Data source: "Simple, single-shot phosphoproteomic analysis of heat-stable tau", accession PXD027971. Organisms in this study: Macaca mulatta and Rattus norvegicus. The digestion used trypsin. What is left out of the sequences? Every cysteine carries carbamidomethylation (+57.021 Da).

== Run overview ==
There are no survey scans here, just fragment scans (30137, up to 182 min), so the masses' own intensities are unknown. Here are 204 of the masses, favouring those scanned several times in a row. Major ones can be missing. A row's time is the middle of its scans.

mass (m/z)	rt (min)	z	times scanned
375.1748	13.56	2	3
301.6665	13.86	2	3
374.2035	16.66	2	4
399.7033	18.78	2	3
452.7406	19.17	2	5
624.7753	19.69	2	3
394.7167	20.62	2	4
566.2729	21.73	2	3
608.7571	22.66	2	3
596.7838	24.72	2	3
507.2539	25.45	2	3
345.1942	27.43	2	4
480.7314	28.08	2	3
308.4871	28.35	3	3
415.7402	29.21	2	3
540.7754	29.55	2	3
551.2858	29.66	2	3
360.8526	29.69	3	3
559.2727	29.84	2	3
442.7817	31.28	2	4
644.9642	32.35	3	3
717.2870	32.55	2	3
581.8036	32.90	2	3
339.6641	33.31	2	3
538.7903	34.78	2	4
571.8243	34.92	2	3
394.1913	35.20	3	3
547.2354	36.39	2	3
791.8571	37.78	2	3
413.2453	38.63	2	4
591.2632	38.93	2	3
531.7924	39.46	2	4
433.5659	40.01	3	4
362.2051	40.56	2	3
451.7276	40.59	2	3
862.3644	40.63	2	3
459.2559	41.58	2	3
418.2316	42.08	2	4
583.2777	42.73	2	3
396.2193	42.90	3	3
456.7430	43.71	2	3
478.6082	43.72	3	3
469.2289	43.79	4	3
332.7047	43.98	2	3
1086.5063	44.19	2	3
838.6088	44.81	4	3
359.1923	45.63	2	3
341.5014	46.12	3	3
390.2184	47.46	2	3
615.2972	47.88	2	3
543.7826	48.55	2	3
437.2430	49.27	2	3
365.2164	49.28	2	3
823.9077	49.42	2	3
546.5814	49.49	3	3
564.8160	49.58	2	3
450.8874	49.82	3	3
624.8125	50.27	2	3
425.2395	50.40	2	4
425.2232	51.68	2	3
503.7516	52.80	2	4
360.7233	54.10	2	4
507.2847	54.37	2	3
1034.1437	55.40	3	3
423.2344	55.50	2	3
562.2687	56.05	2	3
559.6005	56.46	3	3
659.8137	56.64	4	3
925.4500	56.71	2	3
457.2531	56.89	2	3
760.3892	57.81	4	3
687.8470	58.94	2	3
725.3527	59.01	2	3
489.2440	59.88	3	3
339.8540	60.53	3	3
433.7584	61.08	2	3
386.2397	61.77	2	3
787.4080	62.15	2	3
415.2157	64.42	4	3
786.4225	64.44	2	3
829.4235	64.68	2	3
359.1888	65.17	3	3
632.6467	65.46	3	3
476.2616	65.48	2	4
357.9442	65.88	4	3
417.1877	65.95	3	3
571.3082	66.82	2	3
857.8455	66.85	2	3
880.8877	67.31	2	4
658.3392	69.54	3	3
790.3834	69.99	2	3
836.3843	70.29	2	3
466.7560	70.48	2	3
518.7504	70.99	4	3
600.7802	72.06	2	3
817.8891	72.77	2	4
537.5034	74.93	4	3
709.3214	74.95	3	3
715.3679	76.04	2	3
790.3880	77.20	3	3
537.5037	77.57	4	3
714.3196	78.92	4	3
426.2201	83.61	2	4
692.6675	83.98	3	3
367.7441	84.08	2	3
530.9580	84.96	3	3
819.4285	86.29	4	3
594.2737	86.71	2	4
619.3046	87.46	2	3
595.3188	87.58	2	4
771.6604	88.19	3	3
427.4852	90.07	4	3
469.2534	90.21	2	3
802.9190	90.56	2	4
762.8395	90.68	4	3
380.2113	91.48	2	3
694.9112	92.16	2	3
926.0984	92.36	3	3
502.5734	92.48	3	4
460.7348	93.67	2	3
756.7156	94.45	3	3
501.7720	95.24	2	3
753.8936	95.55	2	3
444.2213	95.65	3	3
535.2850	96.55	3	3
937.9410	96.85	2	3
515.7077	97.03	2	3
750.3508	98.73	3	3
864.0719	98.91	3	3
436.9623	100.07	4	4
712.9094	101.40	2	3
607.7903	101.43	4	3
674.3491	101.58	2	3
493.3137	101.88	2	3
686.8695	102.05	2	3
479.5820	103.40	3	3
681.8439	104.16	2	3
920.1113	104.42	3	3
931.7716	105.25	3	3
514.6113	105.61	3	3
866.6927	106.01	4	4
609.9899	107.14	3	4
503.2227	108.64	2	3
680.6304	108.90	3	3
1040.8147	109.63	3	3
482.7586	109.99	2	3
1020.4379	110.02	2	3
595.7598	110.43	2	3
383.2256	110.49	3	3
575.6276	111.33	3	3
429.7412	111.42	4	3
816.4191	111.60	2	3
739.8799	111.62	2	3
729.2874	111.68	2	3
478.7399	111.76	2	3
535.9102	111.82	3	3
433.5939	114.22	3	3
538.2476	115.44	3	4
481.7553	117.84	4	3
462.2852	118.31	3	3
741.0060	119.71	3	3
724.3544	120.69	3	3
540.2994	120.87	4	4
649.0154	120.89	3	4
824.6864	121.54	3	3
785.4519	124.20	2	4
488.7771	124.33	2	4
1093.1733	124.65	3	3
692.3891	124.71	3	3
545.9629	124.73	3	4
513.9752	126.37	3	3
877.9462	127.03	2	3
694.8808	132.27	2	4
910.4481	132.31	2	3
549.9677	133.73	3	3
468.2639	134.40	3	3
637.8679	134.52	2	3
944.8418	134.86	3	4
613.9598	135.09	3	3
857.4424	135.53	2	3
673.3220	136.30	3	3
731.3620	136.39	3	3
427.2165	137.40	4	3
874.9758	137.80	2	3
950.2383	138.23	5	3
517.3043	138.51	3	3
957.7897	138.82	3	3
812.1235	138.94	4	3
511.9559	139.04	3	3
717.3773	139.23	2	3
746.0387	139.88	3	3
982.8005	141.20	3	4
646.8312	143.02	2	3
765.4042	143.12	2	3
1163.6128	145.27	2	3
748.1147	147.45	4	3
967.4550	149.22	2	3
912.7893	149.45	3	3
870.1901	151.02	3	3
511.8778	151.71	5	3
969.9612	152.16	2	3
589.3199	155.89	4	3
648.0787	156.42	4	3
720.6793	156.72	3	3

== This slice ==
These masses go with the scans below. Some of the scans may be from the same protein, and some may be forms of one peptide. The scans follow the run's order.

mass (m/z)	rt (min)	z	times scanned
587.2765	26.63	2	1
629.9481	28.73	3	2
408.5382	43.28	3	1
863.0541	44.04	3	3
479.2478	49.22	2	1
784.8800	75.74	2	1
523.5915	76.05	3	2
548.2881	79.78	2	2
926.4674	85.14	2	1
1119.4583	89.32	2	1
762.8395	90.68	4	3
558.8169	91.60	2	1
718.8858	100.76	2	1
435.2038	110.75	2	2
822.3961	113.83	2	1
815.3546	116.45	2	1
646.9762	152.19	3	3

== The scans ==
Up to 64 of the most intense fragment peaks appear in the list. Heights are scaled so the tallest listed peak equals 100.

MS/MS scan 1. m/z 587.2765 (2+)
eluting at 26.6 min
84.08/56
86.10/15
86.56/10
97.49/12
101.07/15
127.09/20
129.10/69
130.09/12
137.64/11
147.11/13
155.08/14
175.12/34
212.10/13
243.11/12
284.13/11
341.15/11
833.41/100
Peak labels:
101.07  imm(Q)
127.09  a2
155.08  b2
175.12  y1
212.10  b3
284.13  PGE internal
341.15  b4
833.41  y8
Top hit: GPGEPQSTSASR [probable, 90%]

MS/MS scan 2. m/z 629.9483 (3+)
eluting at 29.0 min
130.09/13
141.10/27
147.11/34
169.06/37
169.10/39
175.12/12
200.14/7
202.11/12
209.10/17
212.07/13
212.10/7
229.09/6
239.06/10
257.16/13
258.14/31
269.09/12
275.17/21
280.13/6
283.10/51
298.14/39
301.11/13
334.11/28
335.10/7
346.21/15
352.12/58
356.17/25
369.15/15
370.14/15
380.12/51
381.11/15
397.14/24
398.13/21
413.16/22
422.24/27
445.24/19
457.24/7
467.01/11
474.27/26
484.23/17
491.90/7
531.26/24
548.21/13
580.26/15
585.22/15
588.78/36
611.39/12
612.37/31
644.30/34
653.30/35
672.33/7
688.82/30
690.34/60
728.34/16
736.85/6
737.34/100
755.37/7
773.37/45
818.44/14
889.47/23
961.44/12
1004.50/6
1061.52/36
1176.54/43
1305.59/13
Peak labels:
130.09  y1-NH3
141.10  PA-CO internal
147.11  y1
169.06  b2-H2O
169.10  PA internal
200.14  AK internal
212.10  NP internal
229.09  NN internal
257.16  y2-H2O
258.14  y2-NH3
275.17  y2
280.13  PAE-H2O internal
283.10  b3-H2O
298.14  PAE internal
301.11  b3
346.21  y3
397.14  b4-H2O
398.13  b4-NH3
413.16  PAED internal
445.24  y8^2+
457.24  y4-NH3
474.27  y4
531.26  y10^2+
580.26  y11-NH3^2+
585.22  PAEDGD internal
588.78  y11^2+
644.30  y12-H2O^2+
653.30  y12^2+
672.33  y6-H2O
688.82  y13^2+
690.34  y6
728.34  y14-H2O^2+
737.34  y14^2+
818.44  y7
889.47  y8
1004.50  y9
1061.52  y10
1176.54  y11
1305.59  y12
Top hit: DANNPAEDGDAKTDQAQK [secure, 99%]

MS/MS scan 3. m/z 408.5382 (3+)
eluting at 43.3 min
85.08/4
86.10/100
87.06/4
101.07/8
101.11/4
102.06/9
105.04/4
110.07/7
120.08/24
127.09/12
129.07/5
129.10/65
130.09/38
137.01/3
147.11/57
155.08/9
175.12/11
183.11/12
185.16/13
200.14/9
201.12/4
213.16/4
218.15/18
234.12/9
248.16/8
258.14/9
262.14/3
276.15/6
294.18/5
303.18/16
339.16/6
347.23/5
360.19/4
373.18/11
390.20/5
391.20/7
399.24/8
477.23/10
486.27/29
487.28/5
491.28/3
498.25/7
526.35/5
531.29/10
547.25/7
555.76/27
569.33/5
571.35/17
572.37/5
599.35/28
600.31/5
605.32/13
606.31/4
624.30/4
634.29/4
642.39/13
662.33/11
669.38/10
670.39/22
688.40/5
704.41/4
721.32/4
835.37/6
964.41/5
Peak labels:
86.10  imm(L/I)
87.06  imm(N)
101.11  imm(K)
102.06  imm(E)
120.08  imm(F)
129.10  y1-H2O
130.09  y1-NH3
147.11  y1
201.12  a2
258.14  y2-H2O
276.15  y2
373.18  DRT internal
390.20  y3
477.23  y4
486.27  b4
498.25  y8^2+
547.25  y9-NH3^2+
555.76  y9^2+
600.31  b5
624.30  y5
Top hit: IDRTNFSNEK [secure, 99%]

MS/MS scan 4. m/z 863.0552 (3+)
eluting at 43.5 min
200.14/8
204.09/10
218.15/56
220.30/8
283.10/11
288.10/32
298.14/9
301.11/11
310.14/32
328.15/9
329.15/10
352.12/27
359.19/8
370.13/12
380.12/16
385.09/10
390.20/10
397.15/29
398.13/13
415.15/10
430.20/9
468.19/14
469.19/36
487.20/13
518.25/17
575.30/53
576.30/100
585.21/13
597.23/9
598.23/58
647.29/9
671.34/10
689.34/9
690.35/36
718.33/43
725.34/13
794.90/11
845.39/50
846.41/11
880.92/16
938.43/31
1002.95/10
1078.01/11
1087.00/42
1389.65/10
Peak labels: nothing assigned
Top hit: no confident match

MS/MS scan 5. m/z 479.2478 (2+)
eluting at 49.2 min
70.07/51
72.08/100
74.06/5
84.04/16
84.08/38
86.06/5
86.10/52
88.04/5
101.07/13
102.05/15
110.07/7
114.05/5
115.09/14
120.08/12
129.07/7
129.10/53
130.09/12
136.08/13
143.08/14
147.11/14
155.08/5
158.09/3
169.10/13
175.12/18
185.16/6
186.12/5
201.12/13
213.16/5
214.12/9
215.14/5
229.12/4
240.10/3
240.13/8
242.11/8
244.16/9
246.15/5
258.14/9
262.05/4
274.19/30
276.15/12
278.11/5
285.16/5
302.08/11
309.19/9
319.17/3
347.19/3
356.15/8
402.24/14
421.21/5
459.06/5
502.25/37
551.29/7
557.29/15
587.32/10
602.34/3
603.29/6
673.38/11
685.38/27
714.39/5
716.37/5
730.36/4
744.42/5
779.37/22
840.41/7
Peak labels: nothing assigned
Top hit: unidentified

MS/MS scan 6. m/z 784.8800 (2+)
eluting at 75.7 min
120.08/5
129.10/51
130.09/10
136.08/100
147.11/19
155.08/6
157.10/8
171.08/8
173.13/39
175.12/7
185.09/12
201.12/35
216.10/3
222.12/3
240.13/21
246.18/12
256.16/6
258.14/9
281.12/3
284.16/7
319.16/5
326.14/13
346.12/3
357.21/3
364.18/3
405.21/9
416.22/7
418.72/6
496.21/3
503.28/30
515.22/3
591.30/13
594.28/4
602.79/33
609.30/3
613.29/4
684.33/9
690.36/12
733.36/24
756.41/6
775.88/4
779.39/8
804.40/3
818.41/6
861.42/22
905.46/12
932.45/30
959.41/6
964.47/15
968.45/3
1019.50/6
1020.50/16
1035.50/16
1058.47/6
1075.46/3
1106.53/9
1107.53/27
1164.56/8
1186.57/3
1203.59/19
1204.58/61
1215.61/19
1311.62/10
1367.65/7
Peak labels:
120.08  imm(F)
129.10  y1-H2O
130.09  y1-NH3
147.11  y1
201.12  y2-NH3
240.13  b2-H2O
258.14  b2
405.21  b3
503.28  y5
775.88  parent-H2O^2+
779.39  y7
964.47  y9
1035.50  y10
1164.56  y11
1311.62  y12
Top hit: EKFEAGQFEPSTAK [secure, 99%]
Looks chimeric with: SLYPSNSQVSEEVK/2 at m/z 783.89, with y2 246.18, b3 364.18, y5 591.30, y6 690.36, y9 1019.50, y10 1106.53

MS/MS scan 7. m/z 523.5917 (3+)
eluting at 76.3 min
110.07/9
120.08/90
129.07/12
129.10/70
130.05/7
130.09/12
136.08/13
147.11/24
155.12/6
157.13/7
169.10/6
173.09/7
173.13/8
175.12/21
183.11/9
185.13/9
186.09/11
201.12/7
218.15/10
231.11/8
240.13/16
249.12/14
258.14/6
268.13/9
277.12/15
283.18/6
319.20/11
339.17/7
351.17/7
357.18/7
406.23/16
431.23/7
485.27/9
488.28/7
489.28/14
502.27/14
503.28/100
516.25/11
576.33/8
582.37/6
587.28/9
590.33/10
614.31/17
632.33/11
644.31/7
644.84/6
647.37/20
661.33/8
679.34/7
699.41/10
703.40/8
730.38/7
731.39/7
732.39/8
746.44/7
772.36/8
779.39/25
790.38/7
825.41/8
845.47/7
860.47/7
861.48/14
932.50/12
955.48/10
Same neutral mass as scan 6, in a different charge state. Shared peaks include that scan's b2, y1, y5 and y7.
Peak labels:
120.08  imm(F)
129.07  AG internal
129.10  y1-H2O
130.09  y1-NH3
147.11  y1
173.09  TA internal
186.09  GQ internal
201.12  y2-NH3
218.15  y2
240.13  b2-H2O
249.12  FE-CO internal
258.14  b2
277.12  FE internal
319.20  y3
357.18  PSTA internal
406.23  y4
485.27  y5-H2O
503.28  y5
516.25  b4-H2O
587.28  b5-H2O
614.31  y6-H2O
632.33  y6
644.31  b6-H2O
772.36  b7-H2O
779.39  y7
Top hit: EKFEAGQFEPSTAK [secure, 99%]

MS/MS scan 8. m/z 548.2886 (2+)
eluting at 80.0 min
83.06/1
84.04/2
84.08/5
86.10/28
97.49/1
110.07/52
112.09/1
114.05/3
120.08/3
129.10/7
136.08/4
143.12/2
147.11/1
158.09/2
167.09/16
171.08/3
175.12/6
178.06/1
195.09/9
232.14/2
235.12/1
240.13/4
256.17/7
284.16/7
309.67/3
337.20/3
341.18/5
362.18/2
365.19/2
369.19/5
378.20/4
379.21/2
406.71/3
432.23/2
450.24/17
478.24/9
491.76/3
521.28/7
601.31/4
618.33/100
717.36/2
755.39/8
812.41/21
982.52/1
Peak labels:
86.10  imm(L/I)
110.07  imm(H)
112.09  imm(R-NH3)
114.05  b1
120.08  imm(F)
158.09  y1-NH3
167.09  GH-CO internal
171.08  b2
175.12  y1
195.09  GH internal
232.14  y2
235.12  HP internal
240.13  PAA internal
256.17  a3
284.16  b3
309.67  y6^2+
341.18  b4
362.18  y3-NH3
365.19  GLGH internal
378.20  y7^2+
379.21  y3
406.71  y8^2+
432.23  y4-H2O
450.24  y4
478.24  b5
491.76  y10^2+
521.28  y5
601.31  y6-NH3
618.33  y6
717.36  b8
755.39  y7
812.41  y8
982.52  y10
Top hit: (ac)-AGLGHPAAFGR [secure, 99%]

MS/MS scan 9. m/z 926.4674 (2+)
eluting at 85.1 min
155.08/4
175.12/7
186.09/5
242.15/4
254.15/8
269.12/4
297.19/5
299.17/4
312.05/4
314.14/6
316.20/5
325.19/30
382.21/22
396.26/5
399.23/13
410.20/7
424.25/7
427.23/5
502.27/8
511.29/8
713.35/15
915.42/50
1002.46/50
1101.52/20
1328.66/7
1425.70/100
Peak labels:
155.08  PG internal
175.12  y1
186.09  b2
242.15  AGL internal
314.14  b4
325.19  GLPG internal
399.23  a5
410.20  b5-NH3
424.25  PGGLV internal
427.23  b5
502.27  y4
511.29  PGGLVS internal
713.35  y15^2+
915.42  y9
1002.46  y10
1101.52  y11
1328.66  y14
1425.70  y15
Top hit: GQAGLPGGLVSPGSGDQAQR [probable, 90%]

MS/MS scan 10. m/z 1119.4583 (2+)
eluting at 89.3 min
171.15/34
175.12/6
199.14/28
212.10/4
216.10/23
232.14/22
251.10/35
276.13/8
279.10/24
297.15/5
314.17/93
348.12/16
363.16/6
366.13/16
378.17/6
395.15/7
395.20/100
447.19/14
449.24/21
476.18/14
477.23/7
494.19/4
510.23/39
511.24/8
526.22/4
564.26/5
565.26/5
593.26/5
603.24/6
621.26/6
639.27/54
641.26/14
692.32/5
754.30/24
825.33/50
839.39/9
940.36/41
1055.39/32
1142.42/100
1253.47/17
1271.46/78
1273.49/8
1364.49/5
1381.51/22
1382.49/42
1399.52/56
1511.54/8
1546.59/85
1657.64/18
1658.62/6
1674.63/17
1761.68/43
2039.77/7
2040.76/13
Peak labels:
171.15  a2
175.12  y1
199.14  b2
216.10  SQ internal
232.14  y2
251.10  YS internal
276.13  QF internal
279.10  DY internal
314.17  b3
348.12  DYS-H2O internal
363.16  SQF internal
366.13  DYS internal
378.17  VDY internal
395.20  y3
449.24  a4
477.23  b4
494.19  DYSQ internal
510.23  y4
564.26  b5
621.26  y5-H2O
639.27  y5
692.32  b6
754.30  y6
825.33  y7
839.39  b7
940.36  y8
1055.39  y9
1142.42  y10
1271.46  y11
1381.51  y12-H2O
1382.49  y12-NH3
1399.52  y12
1546.59  y13
1674.63  y14
1761.68  y15
2039.77  y17
2040.76  y17 isotope
Top hit: VVDYSQFQESDDADEDYGR [secure, 99%]

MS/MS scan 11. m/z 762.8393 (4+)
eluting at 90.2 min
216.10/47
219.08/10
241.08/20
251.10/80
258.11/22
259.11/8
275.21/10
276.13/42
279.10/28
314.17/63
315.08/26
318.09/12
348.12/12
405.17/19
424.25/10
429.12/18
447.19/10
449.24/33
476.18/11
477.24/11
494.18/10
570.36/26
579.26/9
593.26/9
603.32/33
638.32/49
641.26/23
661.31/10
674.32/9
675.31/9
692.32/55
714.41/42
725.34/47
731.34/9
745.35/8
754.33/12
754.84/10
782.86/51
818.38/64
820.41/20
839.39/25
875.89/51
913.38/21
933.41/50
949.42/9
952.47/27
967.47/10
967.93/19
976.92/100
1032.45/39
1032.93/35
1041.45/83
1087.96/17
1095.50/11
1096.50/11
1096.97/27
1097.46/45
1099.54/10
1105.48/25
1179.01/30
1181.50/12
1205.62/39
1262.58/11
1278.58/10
Relative to scan 10, this peptide measures about 810.43 Da heavier. Recurring here: that scan's b3, b4, b6 and b7. Moved by the same mass: scan 10's y3 to 1205.62 (y11 here).
Peak labels:
216.10  SQ internal
251.10  YS internal
258.11  QE internal
275.21  y2
276.13  QF internal
279.10  DY internal
314.17  b3
318.09  SDD internal
405.17  FQE internal
424.25  PPTK internal
449.24  a4
477.24  b4
570.36  y5
603.32  y11^2+
674.32  b6-H2O
692.32  b6
714.41  y7
725.34  y13^2+
782.86  y14^2+
818.38  y15^2+
839.39  b7
875.89  y16^2+
933.41  y17^2+
976.92  y18^2+
1032.45  y19-H2O^2+
1032.93  y19-NH3^2+
1041.45  y19^2+
1096.50  b9
1096.97  y20-NH3^2+
1097.46  y20-NH3^2+ isotope
1105.48  y20^2+
1179.01  y21^2+
1205.62  y11
Top hit: VVDYSQFQESDDADEDYGRDSGPPTKK [secure, 99%]

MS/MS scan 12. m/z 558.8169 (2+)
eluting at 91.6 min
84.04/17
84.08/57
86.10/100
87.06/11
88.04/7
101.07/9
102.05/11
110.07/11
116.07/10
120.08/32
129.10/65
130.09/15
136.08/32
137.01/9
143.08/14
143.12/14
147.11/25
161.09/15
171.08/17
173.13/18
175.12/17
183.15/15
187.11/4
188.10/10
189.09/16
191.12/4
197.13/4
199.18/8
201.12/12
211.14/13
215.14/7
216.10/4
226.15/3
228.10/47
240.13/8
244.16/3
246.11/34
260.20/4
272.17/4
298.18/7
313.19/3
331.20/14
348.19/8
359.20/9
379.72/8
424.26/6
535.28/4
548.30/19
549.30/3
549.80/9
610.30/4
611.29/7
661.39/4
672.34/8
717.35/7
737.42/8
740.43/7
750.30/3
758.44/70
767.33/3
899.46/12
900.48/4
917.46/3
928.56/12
Peak labels:
84.08  imm(K-NH3)
86.10  imm(L/I)
87.06  imm(N)
129.10  y1-H2O
130.09  y1-NH3
147.11  y1
161.09  a2
171.08  b2-H2O
173.13  LS-CO internal
183.15  LP-CO internal
189.09  b2
201.12  LS internal
211.14  LP internal
228.10  b3-H2O
246.11  b3
298.18  PLS internal
331.20  y6^2+
348.19  y3
379.72  y7^2+
548.30  y5
661.39  y6
740.43  y7-H2O
758.44  y7
Top hit: STGLPLSLSNK [secure, 99%]

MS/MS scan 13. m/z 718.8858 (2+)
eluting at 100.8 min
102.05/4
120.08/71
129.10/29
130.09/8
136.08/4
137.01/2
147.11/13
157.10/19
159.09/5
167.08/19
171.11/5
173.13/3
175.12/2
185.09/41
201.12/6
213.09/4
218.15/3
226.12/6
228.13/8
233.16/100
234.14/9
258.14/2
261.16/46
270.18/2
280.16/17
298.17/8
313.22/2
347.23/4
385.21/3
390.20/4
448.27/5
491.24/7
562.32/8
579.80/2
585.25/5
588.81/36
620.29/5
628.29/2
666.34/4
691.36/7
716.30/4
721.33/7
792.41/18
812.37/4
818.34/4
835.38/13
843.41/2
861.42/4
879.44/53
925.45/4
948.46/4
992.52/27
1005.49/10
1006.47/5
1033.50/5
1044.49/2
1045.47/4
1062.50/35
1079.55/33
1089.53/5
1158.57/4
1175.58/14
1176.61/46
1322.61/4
Peak labels:
102.05  imm(E)
120.08  imm(F)
129.10  y1-H2O
130.09  y1-NH3
147.11  y1
157.10  PS-CO internal
167.08  PS-H2O internal
173.13  SI-CO internal
185.09  PS internal
201.12  SI internal
233.16  a2
234.14  y2
261.16  b2
280.16  LPS-H2O internal
298.17  LPS internal
347.23  y3
385.21  PSIS internal
448.27  y4
562.32  y5
579.80  y11-H2O^2+
588.81  y11^2+
691.36  y6
792.41  y7
861.42  y8-H2O
879.44  y8
992.52  y9
1079.55  y10
1176.61  y11
Top hit: FLPSISTENTLSK [secure, 99%]
Looks chimeric with: LFIGGLNTETNEK/2 at m/z 718.38, with y3 390.20, y4 491.24, y5 620.29, y6 721.33, y7 835.38, y8 948.46, y9 1005.49, y10 1062.50, y11 1175.58

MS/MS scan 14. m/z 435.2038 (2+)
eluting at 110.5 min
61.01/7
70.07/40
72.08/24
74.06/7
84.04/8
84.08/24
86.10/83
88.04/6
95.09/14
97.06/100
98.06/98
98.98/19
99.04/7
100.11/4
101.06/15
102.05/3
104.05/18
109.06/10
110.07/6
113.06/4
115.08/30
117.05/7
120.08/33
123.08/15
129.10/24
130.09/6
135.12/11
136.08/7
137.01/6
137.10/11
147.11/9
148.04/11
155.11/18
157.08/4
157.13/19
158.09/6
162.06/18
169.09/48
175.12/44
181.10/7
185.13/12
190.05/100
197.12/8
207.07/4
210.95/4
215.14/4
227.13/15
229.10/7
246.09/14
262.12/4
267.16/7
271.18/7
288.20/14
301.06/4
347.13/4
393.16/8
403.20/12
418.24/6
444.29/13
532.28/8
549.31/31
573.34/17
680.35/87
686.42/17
Peak labels: nothing assigned
Top hit: unassigned

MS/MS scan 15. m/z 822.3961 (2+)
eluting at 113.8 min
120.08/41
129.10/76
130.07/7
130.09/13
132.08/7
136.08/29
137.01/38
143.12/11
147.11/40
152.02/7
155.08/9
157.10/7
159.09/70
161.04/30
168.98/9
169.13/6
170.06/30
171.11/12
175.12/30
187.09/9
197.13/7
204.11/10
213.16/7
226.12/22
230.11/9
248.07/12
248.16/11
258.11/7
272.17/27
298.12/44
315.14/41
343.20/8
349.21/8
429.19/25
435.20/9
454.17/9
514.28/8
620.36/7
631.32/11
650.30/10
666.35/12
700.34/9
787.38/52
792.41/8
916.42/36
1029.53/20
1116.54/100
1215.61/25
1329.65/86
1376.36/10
Peak labels:
159.09  imm(W)
175.12  y1
226.12  QP internal
272.17  y2
298.12  b2-NH3
315.14  b2
429.19  b3
514.28  y4
787.38  y6
916.42  y7
1116.54  y9
1215.61  y10
1329.65  y11
Top hit: WQNVSLESWNQPR [secure, 99%]

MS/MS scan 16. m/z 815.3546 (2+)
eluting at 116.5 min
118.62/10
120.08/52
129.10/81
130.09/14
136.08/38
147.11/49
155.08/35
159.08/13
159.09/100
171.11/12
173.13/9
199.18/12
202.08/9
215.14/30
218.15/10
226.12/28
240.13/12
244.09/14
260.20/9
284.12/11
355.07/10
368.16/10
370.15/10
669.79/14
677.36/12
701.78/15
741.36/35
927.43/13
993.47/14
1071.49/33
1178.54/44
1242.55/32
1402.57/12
Peak labels:
129.10  y1-H2O
130.09  y1-NH3
136.08  imm(Y)
147.11  y1
159.09  imm(W)
202.08  b2
260.20  y2
370.15  b3-H2O
677.36  y7-CH4SO
741.36  y7
927.43  y8
1178.54  y11-CH4SO
1242.55  y11
Top hit: NSWGEEWGM(ox)GGYIK [probable, 90%]

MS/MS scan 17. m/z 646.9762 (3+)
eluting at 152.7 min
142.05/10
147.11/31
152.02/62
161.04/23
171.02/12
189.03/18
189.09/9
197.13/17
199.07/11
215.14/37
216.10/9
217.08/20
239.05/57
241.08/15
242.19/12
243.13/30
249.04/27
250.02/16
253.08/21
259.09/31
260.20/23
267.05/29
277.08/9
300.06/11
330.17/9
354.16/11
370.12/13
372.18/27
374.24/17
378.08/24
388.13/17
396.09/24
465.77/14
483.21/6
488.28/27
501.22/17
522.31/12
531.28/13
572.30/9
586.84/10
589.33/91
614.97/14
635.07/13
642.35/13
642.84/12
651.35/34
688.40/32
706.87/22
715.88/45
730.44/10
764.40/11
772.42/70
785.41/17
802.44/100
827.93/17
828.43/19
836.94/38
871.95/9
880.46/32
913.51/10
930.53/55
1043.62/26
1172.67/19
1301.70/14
Peak labels: nothing assigned
Top hit: no reliable match

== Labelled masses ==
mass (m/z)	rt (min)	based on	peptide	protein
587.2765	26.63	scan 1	GPGEPQSTSASR	JCAD
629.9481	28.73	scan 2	DANNPAEDGDAKTDQAQK	Hmgn2
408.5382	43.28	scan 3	IDRTNFSNEK	ACYP2
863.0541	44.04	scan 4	unassigned	-
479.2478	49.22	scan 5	unassigned	-
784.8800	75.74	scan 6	EKFEAGQFEPSTAK	Cytochrome c oxidase assembly factor 6 homolog (A0A8J8YG66)
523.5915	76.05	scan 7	EKFEAGQFEPSTAK	Cytochrome c oxidase assembly factor 6 homolog (A0A8J8YG66)
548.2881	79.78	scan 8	(ac)-AGLGHPAAFGR	DDAH1
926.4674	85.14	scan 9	GQAGLPGGLVSPGSGDQAQR	JCAD
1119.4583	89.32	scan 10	VVDYSQFQESDDADEDYGR	NUCKS1
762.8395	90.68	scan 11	VVDYSQFQESDDADEDYGRDSGPPTKK	NUCKS1
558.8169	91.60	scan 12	STGLPLSLSNK	JCAD
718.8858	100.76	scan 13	FLPSISTENTLSK	PDYN
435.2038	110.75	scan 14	unassigned	-
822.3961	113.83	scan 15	WQNVSLESWNQPR	JCAD
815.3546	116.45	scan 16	NSWGEEWGM(ox)GGYIK	CTSL1
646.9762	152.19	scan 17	unassigned	-

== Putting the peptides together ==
- Scans 1, 9, 12 and 15: 4 peptides of Junctional cadherin 5 associated (JCAD, F7F6K7). These scans cover residues 78-89, 181-193, 1026-1036 and 1291-1310 of its 1356 residues.
- Scans 10 and 11: 2 peptides of Nuclear casein kinase and cyclin dependent kinase substrate 1 (NUCKS1, A0A5F7ZFR6). These scans cover residues 15-41 of its 248 residues.